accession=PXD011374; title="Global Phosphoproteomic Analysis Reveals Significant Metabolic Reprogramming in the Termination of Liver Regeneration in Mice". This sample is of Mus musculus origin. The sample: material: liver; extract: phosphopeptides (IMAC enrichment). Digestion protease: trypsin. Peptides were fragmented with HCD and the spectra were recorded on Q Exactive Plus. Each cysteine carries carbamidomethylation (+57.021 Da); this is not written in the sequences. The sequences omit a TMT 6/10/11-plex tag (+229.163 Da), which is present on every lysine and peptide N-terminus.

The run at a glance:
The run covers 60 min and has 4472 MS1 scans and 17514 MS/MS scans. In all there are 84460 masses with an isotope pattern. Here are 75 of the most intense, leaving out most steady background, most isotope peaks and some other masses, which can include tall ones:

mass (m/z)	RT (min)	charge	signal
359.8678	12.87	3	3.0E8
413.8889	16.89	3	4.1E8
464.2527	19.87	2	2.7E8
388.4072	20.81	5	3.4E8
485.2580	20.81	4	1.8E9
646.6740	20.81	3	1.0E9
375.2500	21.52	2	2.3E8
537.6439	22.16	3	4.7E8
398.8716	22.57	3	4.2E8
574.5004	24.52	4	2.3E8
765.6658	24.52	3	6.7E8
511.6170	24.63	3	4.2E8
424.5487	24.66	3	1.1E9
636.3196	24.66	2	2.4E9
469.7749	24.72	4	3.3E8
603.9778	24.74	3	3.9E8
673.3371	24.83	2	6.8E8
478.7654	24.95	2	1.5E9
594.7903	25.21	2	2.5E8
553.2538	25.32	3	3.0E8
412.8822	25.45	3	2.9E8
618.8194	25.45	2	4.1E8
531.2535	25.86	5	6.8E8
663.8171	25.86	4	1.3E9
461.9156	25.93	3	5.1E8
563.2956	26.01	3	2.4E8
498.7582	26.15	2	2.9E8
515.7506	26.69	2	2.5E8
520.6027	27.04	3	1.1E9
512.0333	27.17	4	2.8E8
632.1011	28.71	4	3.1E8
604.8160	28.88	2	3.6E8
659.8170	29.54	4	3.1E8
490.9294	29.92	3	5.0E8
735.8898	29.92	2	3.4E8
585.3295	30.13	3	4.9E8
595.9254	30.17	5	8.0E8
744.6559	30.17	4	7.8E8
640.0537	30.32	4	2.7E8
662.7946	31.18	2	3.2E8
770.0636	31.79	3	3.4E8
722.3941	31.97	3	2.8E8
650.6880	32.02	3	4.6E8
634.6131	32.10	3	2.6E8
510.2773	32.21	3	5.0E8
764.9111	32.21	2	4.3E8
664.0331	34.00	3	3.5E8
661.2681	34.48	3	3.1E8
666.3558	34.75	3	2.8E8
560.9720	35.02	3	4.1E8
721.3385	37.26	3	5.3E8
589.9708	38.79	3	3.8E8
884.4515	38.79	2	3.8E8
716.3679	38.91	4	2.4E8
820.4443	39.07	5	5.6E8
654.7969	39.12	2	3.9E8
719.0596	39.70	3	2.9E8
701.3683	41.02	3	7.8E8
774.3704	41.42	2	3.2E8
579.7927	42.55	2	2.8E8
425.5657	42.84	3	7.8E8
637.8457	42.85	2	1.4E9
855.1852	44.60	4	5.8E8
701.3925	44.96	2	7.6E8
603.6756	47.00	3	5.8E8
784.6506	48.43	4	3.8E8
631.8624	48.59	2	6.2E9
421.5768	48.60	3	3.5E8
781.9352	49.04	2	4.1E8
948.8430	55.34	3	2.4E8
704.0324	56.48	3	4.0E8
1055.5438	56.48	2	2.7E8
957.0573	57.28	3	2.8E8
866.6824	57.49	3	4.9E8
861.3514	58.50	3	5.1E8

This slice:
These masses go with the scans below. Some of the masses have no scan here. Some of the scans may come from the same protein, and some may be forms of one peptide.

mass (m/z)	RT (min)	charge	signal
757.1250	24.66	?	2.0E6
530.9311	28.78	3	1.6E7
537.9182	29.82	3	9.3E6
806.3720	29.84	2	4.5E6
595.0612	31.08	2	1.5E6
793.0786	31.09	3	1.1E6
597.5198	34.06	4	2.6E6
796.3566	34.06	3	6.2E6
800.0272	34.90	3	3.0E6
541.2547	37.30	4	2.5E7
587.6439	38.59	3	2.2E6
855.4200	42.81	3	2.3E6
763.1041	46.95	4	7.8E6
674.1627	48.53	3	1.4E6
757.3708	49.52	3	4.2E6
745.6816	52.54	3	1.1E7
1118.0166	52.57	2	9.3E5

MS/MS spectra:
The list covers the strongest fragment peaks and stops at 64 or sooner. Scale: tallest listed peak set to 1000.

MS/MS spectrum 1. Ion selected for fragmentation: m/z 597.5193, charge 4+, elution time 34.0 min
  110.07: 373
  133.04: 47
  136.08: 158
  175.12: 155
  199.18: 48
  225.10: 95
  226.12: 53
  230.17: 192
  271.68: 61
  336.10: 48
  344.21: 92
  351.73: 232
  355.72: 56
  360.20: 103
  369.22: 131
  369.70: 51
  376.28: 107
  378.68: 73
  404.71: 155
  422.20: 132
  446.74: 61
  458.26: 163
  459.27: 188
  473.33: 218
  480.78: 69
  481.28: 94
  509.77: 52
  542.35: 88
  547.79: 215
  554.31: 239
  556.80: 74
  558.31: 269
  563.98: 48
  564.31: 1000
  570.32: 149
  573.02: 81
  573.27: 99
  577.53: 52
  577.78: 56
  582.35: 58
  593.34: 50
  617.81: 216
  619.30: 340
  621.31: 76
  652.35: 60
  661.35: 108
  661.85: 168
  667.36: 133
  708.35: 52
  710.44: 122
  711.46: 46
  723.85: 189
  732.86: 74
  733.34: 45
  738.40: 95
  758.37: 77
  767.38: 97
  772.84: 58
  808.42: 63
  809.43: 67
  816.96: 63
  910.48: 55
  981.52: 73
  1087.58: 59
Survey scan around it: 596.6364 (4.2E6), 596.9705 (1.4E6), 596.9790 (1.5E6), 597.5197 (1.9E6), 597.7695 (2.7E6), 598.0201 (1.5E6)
Candidates: {"NNYSPGRFS[Phospho]PDSHCVANR": "secure, 98%"}
Protein: Partitioning defective 3 homolog (Pard3, Q99NH2)
Annotation:
  110.07: 373 (imm H)
  133.04: 47 (imm C(cam))
  136.08: 158 (imm Y)
  175.12: 155 (y(1))
  199.18: 48 (?)
  225.10: 95 (?)
  226.12: 53 (?)
  230.17: 192 (cleaved tag)
  271.68: 61 (?)
  336.10: 48 (?)
  344.21: 92 (b(1))
  351.73: 232 (?)
  355.72: 56 (?)
  360.20: 103 (y(3))
  369.22: 131 (?)
  369.70: 51 (?)
  376.28: 107 (?)
  378.68: 73 (y(6)(2+))
  404.71: 155 (?)
  422.20: 132 (y(7)(2+))
  446.74: 61 (?)
  458.26: 163 (b(2))
  459.27: 188 (y(4))
  473.33: 218 (?)
  480.78: 69 (?)
  481.28: 94 (?)
  509.77: 52 (b(7)(2+))
  542.35: 88 (?)
  547.79: 215 (?)
  554.31: 239 (?)
  556.80: 74 (?)
  558.31: 269 (?)
  563.98: 48 (?)
  564.31: 1000 (?)
  570.32: 149 (?)
  573.02: 81 (p-98(4+))
  573.27: 99 (p-98(4+) M+1)
  577.53: 52 (?)
  577.78: 56 (?)
  582.35: 58 (?)
  593.34: 50 (?)
  617.81: 216 (b(9)-98(2+))
  619.30: 340 (y(5))
  621.31: 76 (b(3))
  652.35: 60 (?)
  661.35: 108 (?)
  661.85: 168 (?)
  667.36: 133 (?)
  708.35: 52 (b(4))
  710.44: 122 (?)
  711.46: 46 (?)
  723.85: 189 (b(11)-98(2+))
  732.86: 74 (?)
  733.34: 45 (?)
  738.40: 95 (?)
  758.37: 77 (?)
  767.38: 97 (?)
  772.84: 58 (b(11)(2+))
  808.42: 63 (?)
  809.43: 67 (?)
  816.96: 63 (?)
  910.48: 55 (?)
  981.52: 73 (?)
  1087.58: 59 (?)

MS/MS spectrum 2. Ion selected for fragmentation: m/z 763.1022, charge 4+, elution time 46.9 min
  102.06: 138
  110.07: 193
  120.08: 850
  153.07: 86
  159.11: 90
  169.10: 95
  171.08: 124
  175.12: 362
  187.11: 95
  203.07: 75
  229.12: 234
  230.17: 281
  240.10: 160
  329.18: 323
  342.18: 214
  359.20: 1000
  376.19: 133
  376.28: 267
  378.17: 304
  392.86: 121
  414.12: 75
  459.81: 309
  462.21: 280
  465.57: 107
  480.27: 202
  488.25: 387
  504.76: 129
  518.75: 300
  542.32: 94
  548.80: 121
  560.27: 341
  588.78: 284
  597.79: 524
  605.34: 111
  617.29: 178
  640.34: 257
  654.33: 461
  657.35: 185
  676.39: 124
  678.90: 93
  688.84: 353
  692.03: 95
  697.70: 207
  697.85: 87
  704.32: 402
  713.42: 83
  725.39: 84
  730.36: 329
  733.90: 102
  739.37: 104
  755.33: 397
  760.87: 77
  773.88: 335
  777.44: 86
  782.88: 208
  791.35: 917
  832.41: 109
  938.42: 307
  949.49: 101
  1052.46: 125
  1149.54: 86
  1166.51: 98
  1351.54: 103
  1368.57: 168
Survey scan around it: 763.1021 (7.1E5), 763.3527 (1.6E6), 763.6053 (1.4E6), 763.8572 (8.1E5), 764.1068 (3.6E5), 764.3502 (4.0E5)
Candidates: {"RS[Phospho]SDPALTGLSTSVSDNNFSSEEPSR": "favoured, 65%", "RSS[Phospho]DPALTGLSTSVSDNNFSSEEPSR": "outside chance, 30%"}
Protein: Partitioning defective 3 homolog (Pard3, Q99NH2)
Annotation under the best match:
  102.06: 138 (imm E)
  110.07: 193 (?)
  120.08: 850 (imm F)
  153.07: 86 (?)
  159.11: 90 (int SV-28)
  169.10: 95 (int PA)
  171.08: 124 (?)
  175.12: 362 (y(1))
  187.11: 95 (int SV)
  203.07: 75 (int SD)
  229.12: 234 (?)
  230.17: 281 (cleaved tag)
  240.10: 160 (?)
  329.18: 323 (b(4)-98(2+))
  342.18: 214 (y(3)-17)
  359.20: 1000 (y(3))
  376.19: 133 (?)
  376.28: 267 (?)
  378.17: 304 (b(4)(2+))
  392.86: 121 (?)
  414.12: 75 (?)
  459.81: 309 (?)
  462.21: 280 (b(6)(2+))
  465.57: 107 (?)
  480.27: 202 (?)
  488.25: 387 (y(4))
  504.76: 129 (?)
  518.75: 300 (b(7)(2+))
  542.32: 94 (b(3)-98)
  548.80: 121 (b(9)-98(2+))
  560.27: 341 (b(8)-18(2+))
  588.78: 284 (b(9)-18(2+))
  597.79: 524 (b(9)(2+))
  605.34: 111 (b(10)-98(2+))
  617.29: 178 (y(5))
  640.34: 257 (?)
  654.33: 461 (b(10)(2+))
  657.35: 185 (b(4)-98)
  676.39: 124 (?)
  678.90: 93 (?)
  688.84: 353 (b(11)-18(2+))
  692.03: 95 (?)
  697.70: 207 (?)
  697.85: 87 (b(11)(2+))
  704.32: 402 (y(6))
  713.42: 83 (?)
  725.39: 84 (?)
  730.36: 329 (?)
  733.90: 102 (?)
  739.37: 104 (b(12)-18(2+))
  755.33: 397 (b(4))
  760.87: 77 (?)
  773.88: 335 (?)
  777.44: 86 (?)
  782.88: 208 (b(13)-18(2+))
  791.35: 917 (y(7))
  832.41: 109 (b(14)-18(2+))
  938.42: 307 (y(8))
  949.49: 101 (?)
  1052.46: 125 (y(9))
  1149.54: 86 (?)
  1166.51: 98 (y(10))
  1351.54: 103 (y(12)-17)
  1368.57: 168 (y(12))

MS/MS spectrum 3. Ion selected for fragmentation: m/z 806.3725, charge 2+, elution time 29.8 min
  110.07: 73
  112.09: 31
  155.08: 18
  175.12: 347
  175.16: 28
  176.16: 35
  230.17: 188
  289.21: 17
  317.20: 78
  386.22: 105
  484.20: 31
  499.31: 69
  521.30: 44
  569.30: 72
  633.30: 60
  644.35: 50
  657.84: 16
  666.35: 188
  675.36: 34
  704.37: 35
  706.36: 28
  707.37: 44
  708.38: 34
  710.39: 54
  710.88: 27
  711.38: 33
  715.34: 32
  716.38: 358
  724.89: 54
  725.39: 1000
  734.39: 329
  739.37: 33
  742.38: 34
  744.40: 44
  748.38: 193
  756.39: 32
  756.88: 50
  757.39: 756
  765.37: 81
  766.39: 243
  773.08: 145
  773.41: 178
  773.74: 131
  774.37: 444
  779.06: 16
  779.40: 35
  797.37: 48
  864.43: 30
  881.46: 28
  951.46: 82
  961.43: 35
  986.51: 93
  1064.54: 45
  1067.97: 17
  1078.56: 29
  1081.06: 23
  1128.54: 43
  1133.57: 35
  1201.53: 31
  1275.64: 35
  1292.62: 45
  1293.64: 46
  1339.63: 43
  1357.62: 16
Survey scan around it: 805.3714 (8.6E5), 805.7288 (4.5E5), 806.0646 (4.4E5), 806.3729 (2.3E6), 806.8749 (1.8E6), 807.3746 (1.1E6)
Candidates: {"SS[Phospho]LSASHPM[Oxidation]VDR": "probable, 95%"}
Protein: Partitioning defective 3 homolog (Pard3, Q99NH2)
Annotation:
  110.07: 73 (imm H)
  112.09: 31 (imm R-17)
  155.08: 18 (?)
  175.12: 347 (y(1))
  175.16: 28 (?)
  176.16: 35 (?)
  230.17: 188 (cleaved tag)
  289.21: 17 (a(1))
  317.20: 78 (b(1))
  386.22: 105 (b(2)-98)
  484.20: 31 (b(2))
  499.31: 69 (b(3)-98)
  521.30: 44 (?)
  569.30: 72 (y(5)-64)
  633.30: 60 (y(5))
  644.35: 50 (?)
  657.84: 16 (?)
  666.35: 188 (?)
  675.36: 34 (?)
  704.37: 35 (?)
  706.36: 28 (?)
  707.37: 44 (?)
  708.38: 34 (?)
  710.39: 54 (?)
  710.88: 27 (?)
  711.38: 33 (?)
  715.34: 32 (?)
  716.38: 358 (?)
  724.89: 54 (?)
  725.39: 1000 (?)
  734.39: 329 (?)
  739.37: 33 (?)
  742.38: 34 (?)
  744.40: 44 (b(6)-98)
  748.38: 193 (?)
  756.39: 32 (?)
  756.88: 50 (?)
  757.39: 756 (p-98(2+))
  765.37: 81 (?)
  766.39: 243 (?)
  773.08: 145 (?)
  773.41: 178 (?)
  773.74: 131 (?)
  774.37: 444 (p-64(2+))
  779.06: 16 (?)
  779.40: 35 (?)
  797.37: 48 (p-18(2+))
  864.43: 30 (y(8)-64)
  881.46: 28 (b(7)-98)
  951.46: 82 (y(9)-64)
  961.43: 35 (b(7)-18)
  986.51: 93 (?)
  1064.54: 45 (?)
  1067.97: 17 (?)
  1078.56: 29 (?)
  1081.06: 23 (?)
  1128.54: 43 (y(10))
  1133.57: 35 (?)
  1201.53: 31 (?)
  1275.64: 35 (?)
  1292.62: 45 (?)
  1293.64: 46 (?)
  1339.63: 43 (?)
  1357.62: 16 (?)

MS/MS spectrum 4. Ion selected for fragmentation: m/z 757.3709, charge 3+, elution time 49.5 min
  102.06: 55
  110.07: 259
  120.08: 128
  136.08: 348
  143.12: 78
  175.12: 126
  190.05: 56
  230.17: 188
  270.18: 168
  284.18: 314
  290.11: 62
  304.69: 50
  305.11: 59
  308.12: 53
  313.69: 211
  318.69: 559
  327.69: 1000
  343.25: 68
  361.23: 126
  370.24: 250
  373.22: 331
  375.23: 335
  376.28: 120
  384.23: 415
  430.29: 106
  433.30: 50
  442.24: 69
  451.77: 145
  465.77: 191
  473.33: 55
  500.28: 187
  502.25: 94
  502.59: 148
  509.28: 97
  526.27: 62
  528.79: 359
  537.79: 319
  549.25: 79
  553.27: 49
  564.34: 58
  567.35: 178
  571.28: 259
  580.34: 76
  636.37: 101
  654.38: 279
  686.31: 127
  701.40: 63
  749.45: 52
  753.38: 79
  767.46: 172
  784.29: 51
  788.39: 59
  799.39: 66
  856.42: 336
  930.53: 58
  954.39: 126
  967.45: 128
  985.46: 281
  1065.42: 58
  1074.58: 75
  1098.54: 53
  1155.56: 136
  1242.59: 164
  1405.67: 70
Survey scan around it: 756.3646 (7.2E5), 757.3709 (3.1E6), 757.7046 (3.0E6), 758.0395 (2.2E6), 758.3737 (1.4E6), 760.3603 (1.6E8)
Candidates: {"ISHSLYSGIEGLDES[Phospho]PTR": "secure, 99%"}
Protein: Partitioning defective 3 homolog (Pard3, Q99NH2)
Annotation:
  102.06: 55 (imm E)
  110.07: 259 (imm H)
  120.08: 128 (?)
  136.08: 348 (imm Y)
  143.12: 78 (?)
  175.12: 126 (y(1))
  190.05: 56 (?)
  230.17: 188 (cleaved tag)
  270.18: 168 (?)
  284.18: 314 (b(3)(2+))
  290.11: 62 (int YSG-18)
  304.69: 50 (?)
  305.11: 59 (?)
  308.12: 53 (int YSG)
  313.69: 211 (?)
  318.69: 559 (b(4)-18(2+))
  327.69: 1000 (b(4)(2+))
  343.25: 68 (b(1))
  361.23: 126 (?)
  370.24: 250 (?)
  373.22: 331 (y(3))
  375.23: 335 (b(5)-18(2+))
  376.28: 120 (?)
  384.23: 415 (b(5)(2+))
  430.29: 106 (b(2))
  433.30: 50 (?)
  442.24: 69 (y(4)-98)
  451.77: 145 (?)
  465.77: 191 (b(6)(2+))
  473.33: 55 (?)
  500.28: 187 (b(7)-18(2+))
  502.25: 94 (?)
  502.59: 148 (?)
  509.28: 97 (b(7)(2+))
  526.27: 62 (?)
  528.79: 359 (b(8)-18(2+))
  537.79: 319 (b(8)(2+))
  549.25: 79 (?)
  553.27: 49 (?)
  564.34: 58 (?)
  567.35: 178 (b(3))
  571.28: 259 (y(5)-98)
  580.34: 76 (?)
  636.37: 101 (b(4)-18)
  654.38: 279 (b(4))
  686.31: 127 (y(6)-98)
  701.40: 63 (?)
  749.45: 52 (b(5)-18)
  753.38: 79 (?)
  767.46: 172 (b(5))
  784.29: 51 (y(6))
  788.39: 59 (?)
  799.39: 66 (y(7)-98)
  856.42: 336 (y(8)-98)
  930.53: 58 (b(6))
  954.39: 126 (y(8))
  967.45: 128 (?)
  985.46: 281 (y(9)-98)
  1065.42: 58 (y(9)-18)
  1074.58: 75 (b(8))
  1098.54: 53 (y(10)-98)
  1155.56: 136 (y(11)-98)
  1242.59: 164 (y(12)-98)
  1405.67: 70 (y(13)-98)

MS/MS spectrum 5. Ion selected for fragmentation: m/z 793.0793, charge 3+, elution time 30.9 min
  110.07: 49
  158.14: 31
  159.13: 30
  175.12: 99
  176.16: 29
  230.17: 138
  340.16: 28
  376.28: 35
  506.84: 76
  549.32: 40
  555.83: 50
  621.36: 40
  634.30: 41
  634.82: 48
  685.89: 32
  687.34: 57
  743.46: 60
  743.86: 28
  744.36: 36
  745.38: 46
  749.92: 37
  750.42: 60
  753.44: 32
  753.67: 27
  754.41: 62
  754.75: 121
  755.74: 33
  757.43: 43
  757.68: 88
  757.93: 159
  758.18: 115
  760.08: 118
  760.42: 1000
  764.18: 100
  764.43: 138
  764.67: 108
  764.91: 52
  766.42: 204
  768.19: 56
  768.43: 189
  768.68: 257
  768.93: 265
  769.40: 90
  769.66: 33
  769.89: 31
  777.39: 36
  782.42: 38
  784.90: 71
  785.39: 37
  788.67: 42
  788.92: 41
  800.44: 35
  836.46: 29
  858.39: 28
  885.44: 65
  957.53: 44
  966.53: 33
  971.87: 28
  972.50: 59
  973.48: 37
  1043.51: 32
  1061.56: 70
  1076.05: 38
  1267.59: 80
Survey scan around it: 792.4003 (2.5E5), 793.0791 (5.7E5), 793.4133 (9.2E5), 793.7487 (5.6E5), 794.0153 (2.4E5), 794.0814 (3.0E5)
Candidates: {"S[Phospho]KSIRPPQSPPQNCSR": "outside chance, 30%", "SKS[Phospho]IRPPQSPPQNCSR": "outside chance, 25%", "something else": "uncertain, 45%"}
Protein: Ras-related protein Rab-40C (Rab40c, Q8VHQ4), if the peptide is right
Annotation under the best match:
  110.07: 49 (?)
  158.14: 31 (?)
  159.13: 30 (?)
  175.12: 99 (y(1))
  176.16: 29 (?)
  230.17: 138 (cleaved tag)
  340.16: 28 (int PQN)
  376.28: 35 (?)
  506.84: 76 (b(5)-98(2+))
  549.32: 40 (?)
  555.83: 50 (b(5)(2+))
  621.36: 40 (?)
  634.30: 41 (y(11)(2+))
  634.82: 48 (?)
  685.89: 32 (?)
  687.34: 57 (?)
  743.46: 60 (?)
  743.86: 28 (?)
  744.36: 36 (?)
  745.38: 46 (?)
  749.92: 37 (?)
  750.42: 60 (?)
  753.44: 32 (?)
  753.67: 27 (?)
  754.41: 62 (?)
  754.75: 121 (?)
  755.74: 33 (?)
  757.43: 43 (?)
  757.68: 88 (?)
  757.93: 159 (?)
  758.18: 115 (?)
  760.08: 118 (?)
  760.42: 1000 (b(9)(2+))
  764.18: 100 (?)
  764.43: 138 (?)
  764.67: 108 (?)
  764.91: 52 (?)
  766.42: 204 (?)
  768.19: 56 (?)
  768.43: 189 (?)
  768.68: 257 (?)
  768.93: 265 (?)
  769.40: 90 (?)
  769.66: 33 (?)
  769.89: 31 (?)
  777.39: 36 (?)
  782.42: 38 (?)
  784.90: 71 (?)
  785.39: 37 (?)
  788.67: 42 (?)
  788.92: 41 (?)
  800.44: 35 (b(10)-17(2+))
  836.46: 29 (?)
  858.39: 28 (y(7))
  885.44: 65 (?)
  957.53: 44 (?)
  966.53: 33 (?)
  971.87: 28 (?)
  972.50: 59 (?)
  973.48: 37 (?)
  1043.51: 32 (?)
  1061.56: 70 (?)
  1076.05: 38 (?)
  1267.59: 80 (y(11))

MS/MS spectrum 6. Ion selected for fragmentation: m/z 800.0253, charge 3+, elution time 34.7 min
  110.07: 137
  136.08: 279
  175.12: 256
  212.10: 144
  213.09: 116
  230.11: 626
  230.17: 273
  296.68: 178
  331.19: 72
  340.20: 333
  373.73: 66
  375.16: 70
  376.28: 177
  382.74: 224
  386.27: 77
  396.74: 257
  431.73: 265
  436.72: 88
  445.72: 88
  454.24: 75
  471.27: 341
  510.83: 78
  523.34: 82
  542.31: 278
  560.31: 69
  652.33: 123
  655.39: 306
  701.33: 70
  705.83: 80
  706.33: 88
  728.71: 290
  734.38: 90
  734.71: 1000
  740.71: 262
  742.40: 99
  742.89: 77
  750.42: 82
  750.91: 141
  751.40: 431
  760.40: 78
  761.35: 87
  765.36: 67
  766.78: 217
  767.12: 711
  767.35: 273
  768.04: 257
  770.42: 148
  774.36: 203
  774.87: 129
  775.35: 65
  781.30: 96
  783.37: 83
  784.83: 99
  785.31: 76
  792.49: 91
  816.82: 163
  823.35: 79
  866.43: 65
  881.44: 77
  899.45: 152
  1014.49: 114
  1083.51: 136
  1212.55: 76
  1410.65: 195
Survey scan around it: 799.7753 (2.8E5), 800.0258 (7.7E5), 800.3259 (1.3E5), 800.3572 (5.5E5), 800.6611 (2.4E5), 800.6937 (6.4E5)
Candidates: {"RHS[Phospho]SLPTES[Phospho]DEDIAPAQR": "probable, 95%", "RHSS[Phospho]LPTES[Phospho]DEDIAPAQR": "outside chance, 5%"}
Protein: AP-3 complex subunit delta-1 (Ap3d1, O54774)
Annotation under the best match:
  110.07: 137 (imm H)
  136.08: 279 (?)
  175.12: 256 (y(1))
  212.10: 144 (?)
  213.09: 116 (?)
  230.11: 626 (?)
  230.17: 273 (cleaved tag)
  296.68: 178 (b(3)-98(2+))
  331.19: 72 (?)
  340.20: 333 (b(4)-98(2+))
  373.73: 66 (?)
  375.16: 70 (?)
  376.28: 177 (?)
  382.74: 224 (?)
  386.27: 77 (b(1))
  396.74: 257 (b(5)-98(2+))
  431.73: 265 (?)
  436.72: 88 (b(5)-18(2+))
  445.72: 88 (b(5)(2+))
  454.24: 75 (y(4)-17)
  471.27: 341 (y(4))
  510.83: 78 (?)
  523.34: 82 (?)
  542.31: 278 (y(5))
  560.31: 69 (b(8)-98(2+))
  652.33: 123 (?)
  655.39: 306 (y(6))
  701.33: 70 (b(10)-98(2+))
  705.83: 80 (y(13)-98(2+))
  706.33: 88 (y(13)-98(2+) M+1)
  728.71: 290 (?)
  734.38: 90 (?)
  734.71: 1000 (?)
  740.71: 262 (?)
  742.40: 99 (?)
  742.89: 77 (?)
  750.42: 82 (?)
  750.91: 141 (?)
  751.40: 431 (?)
  760.40: 78 (?)
  761.35: 87 (?)
  765.36: 67 (?)
  766.78: 217 (?)
  767.12: 711 (?)
  767.35: 273 (?)
  768.04: 257 (?)
  770.42: 148 (y(7))
  774.36: 203 (?)
  774.87: 129 (?)
  775.35: 65 (?)
  781.30: 96 (?)
  783.37: 83 (?)
  784.83: 99 (?)
  785.31: 76 (?)
  792.49: 91 (?)
  816.82: 163 (?)
  823.35: 79 (b(12)-98(2+))
  866.43: 65 (?)
  881.44: 77 (y(8)-18)
  899.45: 152 (y(8))
  1014.49: 114 (y(9))
  1083.51: 136 (y(10)-98)
  1212.55: 76 (y(11)-98)
  1410.65: 195 (y(13)-98)

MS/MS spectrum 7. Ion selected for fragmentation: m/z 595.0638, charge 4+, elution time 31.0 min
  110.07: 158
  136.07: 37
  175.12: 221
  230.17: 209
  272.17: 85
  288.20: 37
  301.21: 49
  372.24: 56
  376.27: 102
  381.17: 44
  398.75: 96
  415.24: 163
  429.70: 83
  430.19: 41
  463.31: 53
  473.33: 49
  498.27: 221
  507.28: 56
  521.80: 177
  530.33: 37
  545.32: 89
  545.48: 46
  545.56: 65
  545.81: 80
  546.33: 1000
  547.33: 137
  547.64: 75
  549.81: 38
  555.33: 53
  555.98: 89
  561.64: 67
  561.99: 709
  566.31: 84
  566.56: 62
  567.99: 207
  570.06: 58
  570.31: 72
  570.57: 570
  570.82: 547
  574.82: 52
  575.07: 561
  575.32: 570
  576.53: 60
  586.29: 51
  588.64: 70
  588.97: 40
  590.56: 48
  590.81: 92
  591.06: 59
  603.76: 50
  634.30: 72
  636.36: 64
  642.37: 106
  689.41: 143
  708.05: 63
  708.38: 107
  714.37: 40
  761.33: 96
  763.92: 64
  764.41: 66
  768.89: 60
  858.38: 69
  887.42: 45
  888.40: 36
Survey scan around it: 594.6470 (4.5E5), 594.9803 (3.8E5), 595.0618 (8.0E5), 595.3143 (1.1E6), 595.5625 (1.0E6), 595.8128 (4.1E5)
Candidates: {"SKS[Phospho]IRPPQSPPQNCSR": "uncertain, 45%", "S[Phospho]KSIRPPQSPPQNCSR": "outside chance, 35%", "SKSIRPPQS[Phospho]PPQNCSR": "outside chance, 10%"}
Protein: Ras-related protein Rab-40C (Rab40c, Q8VHQ4)
Annotation under the best match:
  110.07: 158 (?)
  136.07: 37 (?)
  175.12: 221 (y(1))
  230.17: 209 (cleaved tag)
  272.17: 85 (?)
  288.20: 37 (?)
  301.21: 49 (?)
  372.24: 56 (b(3)-98(2+))
  376.27: 102 (?)
  381.17: 44 (y(6)(2+))
  398.75: 96 (?)
  415.24: 163 (?)
  429.70: 83 (y(7)(2+))
  430.19: 41 (?)
  463.31: 53 (?)
  473.33: 49 (?)
  498.27: 221 (?)
  507.28: 56 (b(9)(3+))
  521.80: 177 (?)
  530.33: 37 (?)
  545.32: 89 (?)
  545.48: 46 (?)
  545.56: 65 (?)
  545.81: 80 (?)
  546.33: 1000 (?)
  547.33: 137 (?)
  547.64: 75 (?)
  549.81: 38 (?)
  555.33: 53 (?)
  555.98: 89 (?)
  561.64: 67 (?)
  561.99: 709 (?)
  566.31: 84 (?)
  566.56: 62 (?)
  567.99: 207 (?)
  570.06: 58 (?)
  570.31: 72 (?)
  570.57: 570 (p-98(4+))
  570.82: 547 (p-98(4+) M+1)
  574.82: 52 (?)
  575.07: 561 (?)
  575.32: 570 (?)
  576.53: 60 (?)
  586.29: 51 (?)
  588.64: 70 (?)
  588.97: 40 (?)
  590.56: 48 (p-18(4+))
  590.81: 92 (p-17(4+))
  591.06: 59 (p-17(4+) M+1)
  603.76: 50 (?)
  634.30: 72 (y(11)(2+))
  636.36: 64 (?)
  642.37: 106 (?)
  689.41: 143 (?)
  708.05: 63 (?)
  708.38: 107 (?)
  714.37: 40 (?)
  761.33: 96 (y(6))
  763.92: 64 (?)
  764.41: 66 (?)
  768.89: 60 (y(13)(2+))
  858.38: 69 (y(7))
  887.42: 45 (?)
  888.40: 36 (?)

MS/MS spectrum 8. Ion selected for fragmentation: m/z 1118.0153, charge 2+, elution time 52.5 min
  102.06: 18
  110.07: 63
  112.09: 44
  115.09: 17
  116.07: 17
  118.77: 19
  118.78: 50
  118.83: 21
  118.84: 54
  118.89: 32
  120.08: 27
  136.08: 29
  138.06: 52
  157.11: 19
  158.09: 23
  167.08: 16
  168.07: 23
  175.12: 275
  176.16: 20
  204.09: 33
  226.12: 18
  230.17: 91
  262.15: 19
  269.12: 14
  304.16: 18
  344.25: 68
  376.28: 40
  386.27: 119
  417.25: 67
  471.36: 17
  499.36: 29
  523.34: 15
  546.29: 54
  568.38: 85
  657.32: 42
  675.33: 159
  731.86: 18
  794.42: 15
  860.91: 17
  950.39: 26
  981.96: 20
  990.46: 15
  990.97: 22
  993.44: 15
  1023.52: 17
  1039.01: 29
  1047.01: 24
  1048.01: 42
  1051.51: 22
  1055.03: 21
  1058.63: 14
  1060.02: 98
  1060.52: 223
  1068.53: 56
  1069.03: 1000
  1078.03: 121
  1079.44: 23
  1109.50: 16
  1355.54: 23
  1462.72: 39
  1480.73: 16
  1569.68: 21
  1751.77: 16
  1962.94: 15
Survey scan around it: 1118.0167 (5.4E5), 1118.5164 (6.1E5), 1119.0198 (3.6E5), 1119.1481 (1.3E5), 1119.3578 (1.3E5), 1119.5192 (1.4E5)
Candidates: {"RLS[Phospho]TIFEECDEELER": "secure, 98%"}
Protein: Sickle tail protein (Skt, A2AQ25)
Annotation:
  102.06: 18 (imm E)
  110.07: 63 (?)
  112.09: 44 (imm R-17)
  115.09: 17 (?)
  116.07: 17 (?)
  118.77: 19 (?)
  118.78: 50 (?)
  118.83: 21 (?)
  118.84: 54 (?)
  118.89: 32 (?)
  120.08: 27 (imm F)
  136.08: 29 (?)
  138.06: 52 (?)
  157.11: 19 (y(1)-18)
  158.09: 23 (y(1)-17)
  167.08: 16 (?)
  168.07: 23 (?)
  175.12: 275 (y(1))
  176.16: 20 (?)
  204.09: 33 (?)
  226.12: 18 (?)
  230.17: 91 (cleaved tag)
  262.15: 19 (?)
  269.12: 14 (?)
  304.16: 18 (y(2))
  344.25: 68 (?)
  376.28: 40 (?)
  386.27: 119 (b(1))
  417.25: 67 (y(3))
  471.36: 17 (a(2))
  499.36: 29 (b(2))
  523.34: 15 (?)
  546.29: 54 (y(4))
  568.38: 85 (b(3)-98)
  657.32: 42 (y(5)-18)
  675.33: 159 (y(5))
  731.86: 18 (b(10)-98(2+))
  794.42: 15 (?)
  860.91: 17 (b(12)-98(2+))
  950.39: 26 (y(7))
  981.96: 20 (?)
  990.46: 15 (?)
  990.97: 22 (?)
  993.44: 15 (?)
  1023.52: 17 (?)
  1039.01: 29 (?)
  1047.01: 24 (?)
  1048.01: 42 (?)
  1051.51: 22 (?)
  1055.03: 21 (?)
  1058.63: 14 (?)
  1060.02: 98 (?)
  1060.52: 223 (?)
  1068.53: 56 (?)
  1069.03: 1000 (p-98(2+))
  1078.03: 121 (?)
  1079.44: 23 (?)
  1109.50: 16 (p-17(2+))
  1355.54: 23 (y(10))
  1462.72: 39 (b(10)-98)
  1480.73: 16 (?)
  1569.68: 21 (y(12))
  1751.77: 16 (y(14)-98)
  1962.94: 15 (b(14)-98)

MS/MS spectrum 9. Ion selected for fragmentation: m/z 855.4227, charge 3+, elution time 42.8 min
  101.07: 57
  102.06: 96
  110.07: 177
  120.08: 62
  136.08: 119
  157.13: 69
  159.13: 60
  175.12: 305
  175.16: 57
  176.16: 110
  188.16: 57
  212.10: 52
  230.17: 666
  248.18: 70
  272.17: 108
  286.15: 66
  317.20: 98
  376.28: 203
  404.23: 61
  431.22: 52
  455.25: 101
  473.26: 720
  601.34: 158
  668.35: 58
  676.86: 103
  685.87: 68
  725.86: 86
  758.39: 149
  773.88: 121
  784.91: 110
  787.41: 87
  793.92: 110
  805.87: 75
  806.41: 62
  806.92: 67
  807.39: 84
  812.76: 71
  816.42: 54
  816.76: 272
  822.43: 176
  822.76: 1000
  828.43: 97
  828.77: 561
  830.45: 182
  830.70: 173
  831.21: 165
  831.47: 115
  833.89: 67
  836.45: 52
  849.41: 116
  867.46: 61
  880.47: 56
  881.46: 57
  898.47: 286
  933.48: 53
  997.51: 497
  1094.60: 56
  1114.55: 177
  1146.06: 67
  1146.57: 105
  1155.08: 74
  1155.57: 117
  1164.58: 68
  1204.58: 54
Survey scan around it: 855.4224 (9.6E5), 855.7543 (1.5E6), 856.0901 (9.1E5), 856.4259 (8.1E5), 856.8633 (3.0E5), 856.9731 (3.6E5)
Candidates: {"SSS[Phospho]PYFKDSEPAEAGGIQR": "secure, 98%"}
Protein: Sorting nexin-9 (Snx9, Q91VH2)
Annotation:
  101.07: 57 (imm Q)
  102.06: 96 (imm E)
  110.07: 177 (?)
  120.08: 62 (imm F)
  136.08: 119 (imm Y)
  157.13: 69 (?)
  159.13: 60 (?)
  175.12: 305 (y(1))
  175.16: 57 (?)
  176.16: 110 (?)
  188.16: 57 (?)
  212.10: 52 (?)
  230.17: 666 (cleaved tag)
  248.18: 70 (?)
  272.17: 108 (?)
  286.15: 66 (y(2)-17)
  317.20: 98 (b(1))
  376.28: 203 (?)
  404.23: 61 (b(2))
  431.22: 52 (?)
  455.25: 101 (?)
  473.26: 720 (b(3)-98)
  601.34: 158 (y(6))
  668.35: 58 (?)
  676.86: 103 (b(8)-98(2+))
  685.87: 68 (?)
  725.86: 86 (b(8)(2+))
  758.39: 149 (?)
  773.88: 121 (?)
  784.91: 110 (b(10)-98(2+))
  787.41: 87 (?)
  793.92: 110 (y(13)(2+))
  805.87: 75 (?)
  806.41: 62 (?)
  806.92: 67 (?)
  807.39: 84 (?)
  812.76: 71 (?)
  816.42: 54 (?)
  816.76: 272 (?)
  822.43: 176 (?)
  822.76: 1000 (p-98(3+))
  828.43: 97 (?)
  828.77: 561 (?)
  830.45: 182 (?)
  830.70: 173 (?)
  831.21: 165 (?)
  831.47: 115 (?)
  833.89: 67 (b(10)(2+))
  836.45: 52 (?)
  849.41: 116 (p-18(3+))
  867.46: 61 (y(14)(2+))
  880.47: 56 (y(9)-18)
  881.46: 57 (?)
  898.47: 286 (y(9))
  933.48: 53 (b(13)-98(2+))
  997.51: 497 (y(16)(2+))
  1094.60: 56 (?)
  1114.55: 177 (y(11))
  1146.06: 67 (?)
  1146.57: 105 (?)
  1155.08: 74 (?)
  1155.57: 117 (?)
  1164.58: 68 (?)
  1204.58: 54 (?)

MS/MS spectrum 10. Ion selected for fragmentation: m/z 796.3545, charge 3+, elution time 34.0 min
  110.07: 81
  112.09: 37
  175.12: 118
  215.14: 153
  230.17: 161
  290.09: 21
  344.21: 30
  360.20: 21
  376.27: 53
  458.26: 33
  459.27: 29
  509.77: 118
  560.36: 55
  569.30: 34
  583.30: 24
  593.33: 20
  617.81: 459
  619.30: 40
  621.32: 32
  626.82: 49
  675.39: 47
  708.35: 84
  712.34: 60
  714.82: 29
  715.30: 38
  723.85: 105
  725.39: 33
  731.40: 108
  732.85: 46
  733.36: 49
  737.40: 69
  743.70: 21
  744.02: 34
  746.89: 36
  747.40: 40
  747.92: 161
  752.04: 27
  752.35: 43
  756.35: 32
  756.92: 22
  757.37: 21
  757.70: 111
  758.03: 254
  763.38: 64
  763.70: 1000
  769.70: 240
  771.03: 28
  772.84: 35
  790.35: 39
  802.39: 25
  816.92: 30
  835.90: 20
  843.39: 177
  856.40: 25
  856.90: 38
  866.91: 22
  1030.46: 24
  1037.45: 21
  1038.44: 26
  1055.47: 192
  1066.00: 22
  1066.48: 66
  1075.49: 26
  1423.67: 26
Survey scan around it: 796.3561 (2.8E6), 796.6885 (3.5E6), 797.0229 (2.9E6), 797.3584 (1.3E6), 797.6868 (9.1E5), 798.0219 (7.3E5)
The same neutral mass as scan 1, in a different charge state and at about the same time. The peaks in common include scan 1's b(3), b(4), b(7)(2+), b(11)(2+), y(1), y(3), y(4) and y(5).
Candidates: {"NNYSPGRFS[Phospho]PDSHCVANR": "secure, 99%"}
Protein: Partitioning defective 3 homolog (Pard3, Q99NH2)
Annotation:
  110.07: 81 (imm H)
  112.09: 37 (imm R-17)
  175.12: 118 (y(1))
  215.14: 153 (?)
  230.17: 161 (cleaved tag)
  290.09: 21 (?)
  344.21: 30 (b(1))
  360.20: 21 (y(3))
  376.27: 53 (?)
  458.26: 33 (b(2))
  459.27: 29 (y(4))
  509.77: 118 (b(7)(2+))
  560.36: 55 (?)
  569.30: 34 (?)
  583.30: 24 (b(8)(2+))
  593.33: 20 (a(3))
  617.81: 459 (b(9)-98(2+))
  619.30: 40 (y(5))
  621.32: 32 (b(3))
  626.82: 49 (?)
  675.39: 47 (?)
  708.35: 84 (b(4))
  712.34: 60 (?)
  714.82: 29 (?)
  715.30: 38 (?)
  723.85: 105 (b(11)-98(2+))
  725.39: 33 (?)
  731.40: 108 (?)
  732.85: 46 (?)
  733.36: 49 (?)
  737.40: 69 (?)
  743.70: 21 (?)
  744.02: 34 (?)
  746.89: 36 (?)
  747.40: 40 (?)
  747.92: 161 (?)
  752.04: 27 (?)
  752.35: 43 (?)
  756.35: 32 (y(6))
  756.92: 22 (?)
  757.37: 21 (?)
  757.70: 111 (?)
  758.03: 254 (?)
  763.38: 64 (?)
  763.70: 1000 (p-98(3+))
  769.70: 240 (?)
  771.03: 28 (?)
  772.84: 35 (b(11)(2+))
  790.35: 39 (p-18(3+))
  802.39: 25 (?)
  816.92: 30 (?)
  835.90: 20 (b(13)-98(2+))
  843.39: 177 (y(7))
  856.40: 25 (?)
  856.90: 38 (?)
  866.91: 22 (?)
  1030.46: 24 (?)
  1037.45: 21 (y(9)-18)
  1038.44: 26 (y(9)-17)
  1055.47: 192 (y(9))
  1066.00: 22 (?)
  1066.48: 66 (?)
  1075.49: 26 (?)
  1423.67: 26 (?)

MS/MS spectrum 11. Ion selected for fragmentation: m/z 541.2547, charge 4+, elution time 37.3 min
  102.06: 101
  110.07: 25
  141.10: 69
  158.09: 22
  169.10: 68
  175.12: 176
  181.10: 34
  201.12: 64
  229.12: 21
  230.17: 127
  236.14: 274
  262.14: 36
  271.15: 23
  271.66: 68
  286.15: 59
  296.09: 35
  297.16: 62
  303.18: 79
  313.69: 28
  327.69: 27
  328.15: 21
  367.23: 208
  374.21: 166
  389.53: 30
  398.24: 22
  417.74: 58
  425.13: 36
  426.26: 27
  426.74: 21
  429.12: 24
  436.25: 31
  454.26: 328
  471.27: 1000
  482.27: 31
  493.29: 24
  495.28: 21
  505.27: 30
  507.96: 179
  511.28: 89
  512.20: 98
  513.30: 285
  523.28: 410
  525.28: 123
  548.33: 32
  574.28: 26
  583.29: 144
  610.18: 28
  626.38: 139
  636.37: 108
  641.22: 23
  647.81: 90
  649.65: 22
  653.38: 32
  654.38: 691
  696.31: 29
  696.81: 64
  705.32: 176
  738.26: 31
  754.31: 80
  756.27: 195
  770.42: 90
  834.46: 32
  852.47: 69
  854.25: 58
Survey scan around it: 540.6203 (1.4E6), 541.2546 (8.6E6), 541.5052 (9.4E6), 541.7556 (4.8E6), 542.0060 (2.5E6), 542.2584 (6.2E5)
Against scan 6, this peptide measures about 236.06 Da lighter. The peaks in common include scan 6's y(1), y(4) and y(7). Moved by the same mass, divided by the ion's charge: that scan's b(5)(2+) to 327.69 (b(4)(2+) here).
Candidates: {"HSSLPTES[Phospho]DEDIAPAQR": "probable, 85%", "HSSLPT[Phospho]ESDEDIAPAQR": "outside chance, 10%"}
Protein: AP-3 complex subunit delta-1 (Ap3d1, O54774)
Annotation under the best match:
  102.06: 101 (imm E)
  110.07: 25 (imm H)
  141.10: 69 (int AP-28)
  158.09: 22 (y(1)-17)
  169.10: 68 (int AP)
  175.12: 176 (y(1))
  181.10: 34 (?)
  201.12: 64 (int SL)
  229.12: 21 (int DI)
  230.17: 127 (cleaved tag)
  236.14: 274 (y(4)(2+))
  262.14: 36 (b(3)-18(2+))
  271.15: 23 (b(3)(2+))
  271.66: 68 (y(5)(2+))
  286.15: 59 (y(2)-17)
  296.09: 35 (?)
  297.16: 62 (int PAQ)
  303.18: 79 (y(2))
  313.69: 28 (?)
  327.69: 27 (b(4)(2+))
  328.15: 21 (int PTE)
  367.23: 208 (b(1))
  374.21: 166 (y(3))
  389.53: 30 (?)
  398.24: 22 (?)
  417.74: 58 (b(6)-18(2+))
  425.13: 36 (?)
  426.26: 27 (a(2))
  426.74: 21 (b(6)(2+))
  429.12: 24 (?)
  436.25: 31 (b(2)-18)
  454.26: 328 (b(2))
  471.27: 1000 (y(4))
  482.27: 31 (?)
  493.29: 24 (?)
  495.28: 21 (?)
  505.27: 30 (?)
  507.96: 179 (?)
  511.28: 89 (?)
  512.20: 98 (?)
  513.30: 285 (a(3))
  523.28: 410 (b(3)-18)
  525.28: 123 (y(5)-17)
  548.33: 32 (?)
  574.28: 26 (?)
  583.29: 144 (b(9)-98(2+))
  610.18: 28 (?)
  626.38: 139 (a(4))
  636.37: 108 (b(4)-18)
  641.22: 23 (?)
  647.81: 90 (b(10)-98(2+))
  649.65: 22 (?)
  653.38: 32 (?)
  654.38: 691 (b(4))
  696.31: 29 (?)
  696.81: 64 (?)
  705.32: 176 (b(11)-98(2+))
  738.26: 31 (?)
  754.31: 80 (b(11)(2+))
  756.27: 195 (?)
  770.42: 90 (y(7))
  834.46: 32 (b(6)-18)
  852.47: 69 (b(6))
  854.25: 58 (?)

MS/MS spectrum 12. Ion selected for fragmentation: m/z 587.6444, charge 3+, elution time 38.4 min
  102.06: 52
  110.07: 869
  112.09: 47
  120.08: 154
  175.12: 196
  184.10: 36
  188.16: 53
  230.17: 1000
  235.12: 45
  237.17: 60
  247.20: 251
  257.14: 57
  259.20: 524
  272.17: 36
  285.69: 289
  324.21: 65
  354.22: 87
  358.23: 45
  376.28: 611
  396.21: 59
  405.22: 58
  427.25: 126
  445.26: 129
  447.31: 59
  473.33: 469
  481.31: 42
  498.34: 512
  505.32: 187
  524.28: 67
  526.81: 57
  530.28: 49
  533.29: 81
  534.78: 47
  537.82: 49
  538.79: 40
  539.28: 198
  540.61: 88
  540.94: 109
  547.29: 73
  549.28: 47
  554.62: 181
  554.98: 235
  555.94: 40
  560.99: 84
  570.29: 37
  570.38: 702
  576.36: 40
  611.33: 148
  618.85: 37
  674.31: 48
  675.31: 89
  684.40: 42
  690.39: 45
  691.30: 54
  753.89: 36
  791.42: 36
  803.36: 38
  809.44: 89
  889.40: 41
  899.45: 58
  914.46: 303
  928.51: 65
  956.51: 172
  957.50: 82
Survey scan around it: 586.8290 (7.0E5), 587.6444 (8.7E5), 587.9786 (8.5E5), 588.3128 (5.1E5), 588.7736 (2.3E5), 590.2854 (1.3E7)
Candidates: {"GAS[Phospho]PSPTFHPPK": "uncertain, 50%", "GASPS[Phospho]PTFHPPK": "uncertain, 45%"}
Protein: Perilipin-5 (Plin5, Q8BVZ1)
Annotation under the best match:
  102.06: 52 (?)
  110.07: 869 (imm H)
  112.09: 47 (?)
  120.08: 154 (imm F)
  175.12: 196 (?)
  184.10: 36 (?)
  188.16: 53 (?)
  230.17: 1000 (cleaved tag)
  235.12: 45 (int HP)
  237.17: 60 (y(2)(2+))
  247.20: 251 (?)
  257.14: 57 (?)
  259.20: 524 (a(1))
  272.17: 36 (?)
  285.69: 289 (y(3)(2+))
  324.21: 65 (?)
  354.22: 87 (y(4)(2+))
  358.23: 45 (b(2))
  376.28: 611 (y(1))
  396.21: 59 (?)
  405.22: 58 (?)
  427.25: 126 (b(3)-98)
  445.26: 129 (?)
  447.31: 59 (?)
  473.33: 469 (y(2))
  481.31: 42 (?)
  498.34: 512 (?)
  505.32: 187 (?)
  524.28: 67 (?)
  526.81: 57 (y(7)(2+))
  530.28: 49 (?)
  533.29: 81 (?)
  534.78: 47 (?)
  537.82: 49 (?)
  538.79: 40 (?)
  539.28: 198 (?)
  540.61: 88 (?)
  540.94: 109 (?)
  547.29: 73 (b(9)-98(2+))
  549.28: 47 (?)
  554.62: 181 (?)
  554.98: 235 (p-98(3+))
  555.94: 40 (?)
  560.99: 84 (?)
  570.29: 37 (?)
  570.38: 702 (y(3))
  576.36: 40 (?)
  611.33: 148 (b(5)-98)
  618.85: 37 (y(9)(2+))
  674.31: 48 (?)
  675.31: 89 (?)
  684.40: 42 (?)
  690.39: 45 (?)
  691.30: 54 (b(5)-18)
  753.89: 36 (?)
  791.42: 36 (?)
  803.36: 38 (?)
  809.44: 89 (b(7)-98)
  889.40: 41 (b(7)-18)
  899.45: 58 (?)
  914.46: 303 (?)
  928.51: 65 (?)
  956.51: 172 (b(8)-98)
  957.50: 82 (?)

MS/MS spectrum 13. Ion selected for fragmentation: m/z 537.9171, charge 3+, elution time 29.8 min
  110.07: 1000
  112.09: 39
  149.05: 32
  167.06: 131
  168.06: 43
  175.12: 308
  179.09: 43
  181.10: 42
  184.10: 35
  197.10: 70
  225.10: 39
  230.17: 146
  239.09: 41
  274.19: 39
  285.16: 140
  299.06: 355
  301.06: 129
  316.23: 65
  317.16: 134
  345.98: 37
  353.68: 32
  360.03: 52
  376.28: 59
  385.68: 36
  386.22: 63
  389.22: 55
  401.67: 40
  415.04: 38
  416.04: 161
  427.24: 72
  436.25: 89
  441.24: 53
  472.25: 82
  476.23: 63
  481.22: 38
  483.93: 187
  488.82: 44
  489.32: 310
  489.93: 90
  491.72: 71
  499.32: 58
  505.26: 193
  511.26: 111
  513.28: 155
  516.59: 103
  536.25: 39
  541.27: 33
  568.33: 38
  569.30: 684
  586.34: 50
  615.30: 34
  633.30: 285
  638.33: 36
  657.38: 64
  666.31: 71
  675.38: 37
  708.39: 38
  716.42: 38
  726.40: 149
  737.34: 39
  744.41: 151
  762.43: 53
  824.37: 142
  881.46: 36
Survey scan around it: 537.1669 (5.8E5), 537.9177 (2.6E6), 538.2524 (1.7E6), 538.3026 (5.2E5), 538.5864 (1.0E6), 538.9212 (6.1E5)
Candidates: {"S[Phospho]SLSASHPM[Oxidation]VDR": "uncertain, 50%", "SS[Phospho]LSASHPM[Oxidation]VDR": "uncertain, 45%"}
Protein: Partitioning defective 3 homolog (Pard3, Q99NH2)
Annotation under the best match:
  110.07: 1000 (imm H)
  112.09: 39 (imm R-17)
  149.05: 32 (?)
  167.06: 131 (?)
  168.06: 43 (?)
  175.12: 308 (y(1))
  179.09: 43 (?)
  181.10: 42 (?)
  184.10: 35 (?)
  197.10: 70 (?)
  225.10: 39 (?)
  230.17: 146 (cleaved tag)
  239.09: 41 (?)
  274.19: 39 (?)
  285.16: 140 (y(5)-64(2+))
  299.06: 355 (?)
  301.06: 129 (?)
  316.23: 65 (?)
  317.16: 134 (y(5)(2+))
  345.98: 37 (?)
  353.68: 32 (y(6)-64(2+))
  360.03: 52 (?)
  376.28: 59 (?)
  385.68: 36 (y(6)(2+))
  386.22: 63 (b(2)-98)
  389.22: 55 (y(3))
  401.67: 40 (?)
  415.04: 38 (?)
  416.04: 161 (?)
  427.24: 72 (?)
  436.25: 89 (?)
  441.24: 53 (b(7)-98(2+))
  472.25: 82 (y(4)-64)
  476.23: 63 (?)
  481.22: 38 (b(7)-18(2+))
  483.93: 187 (?)
  488.82: 44 (?)
  489.32: 310 (?)
  489.93: 90 (?)
  491.72: 71 (?)
  499.32: 58 (?)
  505.26: 193 (p-98(3+))
  511.26: 111 (?)
  513.28: 155 (?)
  516.59: 103 (p-64(3+))
  536.25: 39 (y(4))
  541.27: 33 (?)
  568.33: 38 (?)
  569.30: 684 (y(5)-64)
  586.34: 50 (b(4)-98)
  615.30: 34 (y(5)-18)
  633.30: 285 (y(5))
  638.33: 36 (?)
  657.38: 64 (b(5)-98)
  666.31: 71 (b(4)-18)
  675.38: 37 (?)
  708.39: 38 (?)
  716.42: 38 (?)
  726.40: 149 (?)
  737.34: 39 (b(5)-18)
  744.41: 151 (b(6)-98)
  762.43: 53 (?)
  824.37: 142 (b(6)-18)
  881.46: 36 (b(7)-98)

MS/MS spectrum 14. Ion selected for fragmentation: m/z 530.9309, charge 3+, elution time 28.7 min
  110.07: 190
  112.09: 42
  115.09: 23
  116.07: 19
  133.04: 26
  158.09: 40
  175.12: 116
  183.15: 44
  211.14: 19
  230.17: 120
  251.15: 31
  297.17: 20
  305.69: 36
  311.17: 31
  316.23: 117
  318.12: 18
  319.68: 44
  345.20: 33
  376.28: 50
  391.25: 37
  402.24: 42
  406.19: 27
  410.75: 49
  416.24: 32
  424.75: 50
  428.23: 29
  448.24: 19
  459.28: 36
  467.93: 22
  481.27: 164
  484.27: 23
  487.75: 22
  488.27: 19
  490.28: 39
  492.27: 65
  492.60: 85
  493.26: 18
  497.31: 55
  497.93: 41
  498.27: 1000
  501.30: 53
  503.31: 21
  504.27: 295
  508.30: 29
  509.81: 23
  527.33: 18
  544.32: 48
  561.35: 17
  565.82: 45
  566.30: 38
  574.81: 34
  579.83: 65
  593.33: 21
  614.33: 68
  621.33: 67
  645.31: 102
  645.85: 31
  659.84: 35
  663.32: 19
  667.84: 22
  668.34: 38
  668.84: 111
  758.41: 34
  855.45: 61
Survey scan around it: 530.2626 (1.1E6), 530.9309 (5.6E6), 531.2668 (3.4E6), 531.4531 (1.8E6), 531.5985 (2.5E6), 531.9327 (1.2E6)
Candidates: {"DRHPLLGS[Phospho]ACR": "secure, 99%"}
Protein: Perilipin-5 (Plin5, Q8BVZ1)
Annotation:
  110.07: 190 (imm H)
  112.09: 42 (imm R-17)
  115.09: 23 (?)
  116.07: 19 (?)
  133.04: 26 (imm C(cam))
  158.09: 40 (y(1)-17)
  175.12: 116 (y(1))
  183.15: 44 (int PL-28)
  211.14: 19 (int PL)
  230.17: 120 (cleaved tag)
  251.15: 31 (b(2)(2+))
  297.17: 20 (?)
  305.69: 36 (?)
  311.17: 31 (b(3)-17(2+))
  316.23: 117 (?)
  318.12: 18 (y(2)-17)
  319.68: 44 (b(3)(2+))
  345.20: 33 (b(1))
  376.28: 50 (?)
  391.25: 37 (?)
  402.24: 42 (?)
  406.19: 27 (y(3))
  410.75: 49 (?)
  416.24: 32 (b(5)-17(2+))
  424.75: 50 (b(5)(2+))
  428.23: 29 (y(8)-98(2+))
  448.24: 19 (?)
  459.28: 36 (?)
  467.93: 22 (?)
  481.27: 164 (?)
  484.27: 23 (b(2)-17)
  487.75: 22 (?)
  488.27: 19 (?)
  490.28: 39 (?)
  492.27: 65 (?)
  492.60: 85 (?)
  493.26: 18 (?)
  497.31: 55 (?)
  497.93: 41 (?)
  498.27: 1000 (p-98(3+))
  501.30: 53 (b(2))
  503.31: 21 (?)
  504.27: 295 (?)
  508.30: 29 (?)
  509.81: 23 (?)
  527.33: 18 (?)
  544.32: 48 (b(8)-98(2+))
  561.35: 17 (?)
  565.82: 45 (?)
  566.30: 38 (?)
  574.81: 34 (y(10)-98(2+))
  579.83: 65 (b(9)-98(2+))
  593.33: 21 (?)
  614.33: 68 (?)
  621.33: 67 (b(3)-17)
  645.31: 102 (y(6)-98)
  645.85: 31 (?)
  659.84: 35 (b(10)-98(2+))
  663.32: 19 (?)
  667.84: 22 (?)
  668.34: 38 (?)
  668.84: 111 (?)
  758.41: 34 (?)
  855.45: 61 (y(8)-98)

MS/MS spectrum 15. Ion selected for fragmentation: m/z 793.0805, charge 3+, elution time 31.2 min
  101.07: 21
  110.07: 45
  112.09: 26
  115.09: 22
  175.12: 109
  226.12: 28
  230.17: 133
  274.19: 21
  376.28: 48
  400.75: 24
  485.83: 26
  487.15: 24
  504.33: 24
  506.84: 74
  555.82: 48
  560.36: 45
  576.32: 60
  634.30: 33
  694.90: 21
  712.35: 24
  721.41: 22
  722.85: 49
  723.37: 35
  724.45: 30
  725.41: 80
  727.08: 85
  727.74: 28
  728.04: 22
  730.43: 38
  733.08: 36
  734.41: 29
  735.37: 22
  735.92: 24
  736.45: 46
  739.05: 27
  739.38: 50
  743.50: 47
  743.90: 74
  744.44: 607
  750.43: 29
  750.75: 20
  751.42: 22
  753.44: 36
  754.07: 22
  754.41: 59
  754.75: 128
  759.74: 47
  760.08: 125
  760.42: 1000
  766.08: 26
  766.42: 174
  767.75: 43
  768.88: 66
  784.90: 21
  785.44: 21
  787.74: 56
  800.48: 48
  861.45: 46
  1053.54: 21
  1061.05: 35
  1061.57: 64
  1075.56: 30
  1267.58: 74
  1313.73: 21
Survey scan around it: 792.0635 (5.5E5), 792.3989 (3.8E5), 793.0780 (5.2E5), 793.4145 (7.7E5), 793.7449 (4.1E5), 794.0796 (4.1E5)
Candidates: {"SKS[Phospho]IRPPQSPPQNCSR": "uncertain, 50%", "S[Phospho]KSIRPPQSPPQNCSR": "uncertain, 40%"}
Protein: Ras-related protein Rab-40C (Rab40c, Q8VHQ4)
Annotation under the best match:
  101.07: 21 (imm Q)
  110.07: 45 (?)
  112.09: 26 (imm R-17)
  115.09: 22 (?)
  175.12: 109 (y(1))
  226.12: 28 (?)
  230.17: 133 (cleaved tag)
  274.19: 21 (?)
  376.28: 48 (?)
  400.75: 24 (?)
  485.83: 26 (?)
  487.15: 24 (?)
  504.33: 24 (?)
  506.84: 74 (b(5)-98(2+))
  555.82: 48 (b(5)(2+))
  560.36: 45 (?)
  576.32: 60 (?)
  634.30: 33 (y(11)(2+))
  694.90: 21 (?)
  712.35: 24 (y(12)(2+))
  721.41: 22 (?)
  722.85: 49 (?)
  723.37: 35 (?)
  724.45: 30 (?)
  725.41: 80 (?)
  727.08: 85 (?)
  727.74: 28 (?)
  728.04: 22 (?)
  730.43: 38 (?)
  733.08: 36 (?)
  734.41: 29 (?)
  735.37: 22 (?)
  735.92: 24 (?)
  736.45: 46 (?)
  739.05: 27 (?)
  739.38: 50 (?)
  743.50: 47 (?)
  743.90: 74 (?)
  744.44: 607 (?)
  750.43: 29 (?)
  750.75: 20 (?)
  751.42: 22 (b(9)-18(2+))
  753.44: 36 (?)
  754.07: 22 (?)
  754.41: 59 (?)
  754.75: 128 (?)
  759.74: 47 (?)
  760.08: 125 (?)
  760.42: 1000 (b(9)(2+))
  766.08: 26 (?)
  766.42: 174 (?)
  767.75: 43 (?)
  768.88: 66 (y(13)(2+))
  784.90: 21 (?)
  785.44: 21 (?)
  787.74: 56 (?)
  800.48: 48 (?)
  861.45: 46 (?)
  1053.54: 21 (?)
  1061.05: 35 (?)
  1061.57: 64 (?)
  1075.56: 30 (?)
  1267.58: 74 (y(11))
  1313.73: 21 (?)

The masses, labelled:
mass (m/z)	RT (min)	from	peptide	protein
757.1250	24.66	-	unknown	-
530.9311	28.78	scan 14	DRHPLLGS[Phospho]ACR	Plin5
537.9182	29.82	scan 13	S[Phospho]SLSASHPM[Oxidation]VDR (site uncertain)	Pard3
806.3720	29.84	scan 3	SS[Phospho]LSASHPM[Oxidation]VDR	Pard3
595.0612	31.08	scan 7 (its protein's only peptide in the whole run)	SKS[Phospho]IRPPQSPPQNCSR (site uncertain)	Rab40c (rests on one peptide)
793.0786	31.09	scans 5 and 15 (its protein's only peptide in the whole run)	SKS[Phospho]IRPPQSPPQNCSR (site uncertain)	Rab40c (rests on one peptide)
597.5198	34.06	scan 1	NNYSPGRFS[Phospho]PDSHCVANR	Pard3
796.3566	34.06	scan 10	NNYSPGRFS[Phospho]PDSHCVANR	Pard3
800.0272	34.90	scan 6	RHS[Phospho]SLPTES[Phospho]DEDIAPAQR (site uncertain)	Ap3d1
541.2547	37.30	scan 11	HSSLPTES[Phospho]DEDIAPAQR (site uncertain)	Ap3d1
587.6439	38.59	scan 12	GAS[Phospho]PSPTFHPPK (site uncertain)	Plin5
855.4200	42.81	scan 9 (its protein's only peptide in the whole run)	SSS[Phospho]PYFKDSEPAEAGGIQR	Snx9 (rests on one peptide)
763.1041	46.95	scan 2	RS[Phospho]SDPALTGLSTSVSDNNFSSEEPSR (site uncertain)	Pard3
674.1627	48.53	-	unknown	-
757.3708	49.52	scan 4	ISHSLYSGIEGLDES[Phospho]PTR	Pard3
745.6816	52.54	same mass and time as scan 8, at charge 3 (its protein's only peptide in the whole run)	RLS[Phospho]TIFEECDEELER	Skt (rests on one peptide)
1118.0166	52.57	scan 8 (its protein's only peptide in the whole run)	RLS[Phospho]TIFEECDEELER	Skt (rests on one peptide)

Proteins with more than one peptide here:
- Scans 1, 2, 3, 4, 10 and 13: 4 peptides of Partitioning defective 3 homolog (Pard3, Q99NH2). These scans cover residues 142-167, 220-231, 375-392 and 714-731 of its 1333 residues.
- Scans 6 and 11: 2 peptides of AP-3 complex subunit delta-1 (Ap3d1, O54774). These scans cover residues 752-769 of its 1199 residues.
- Scans 12 and 14: 2 peptides of Perilipin-5 (Plin5, Q8BVZ1). These scans cover residues 63-73 and 262-273 of its 463 residues.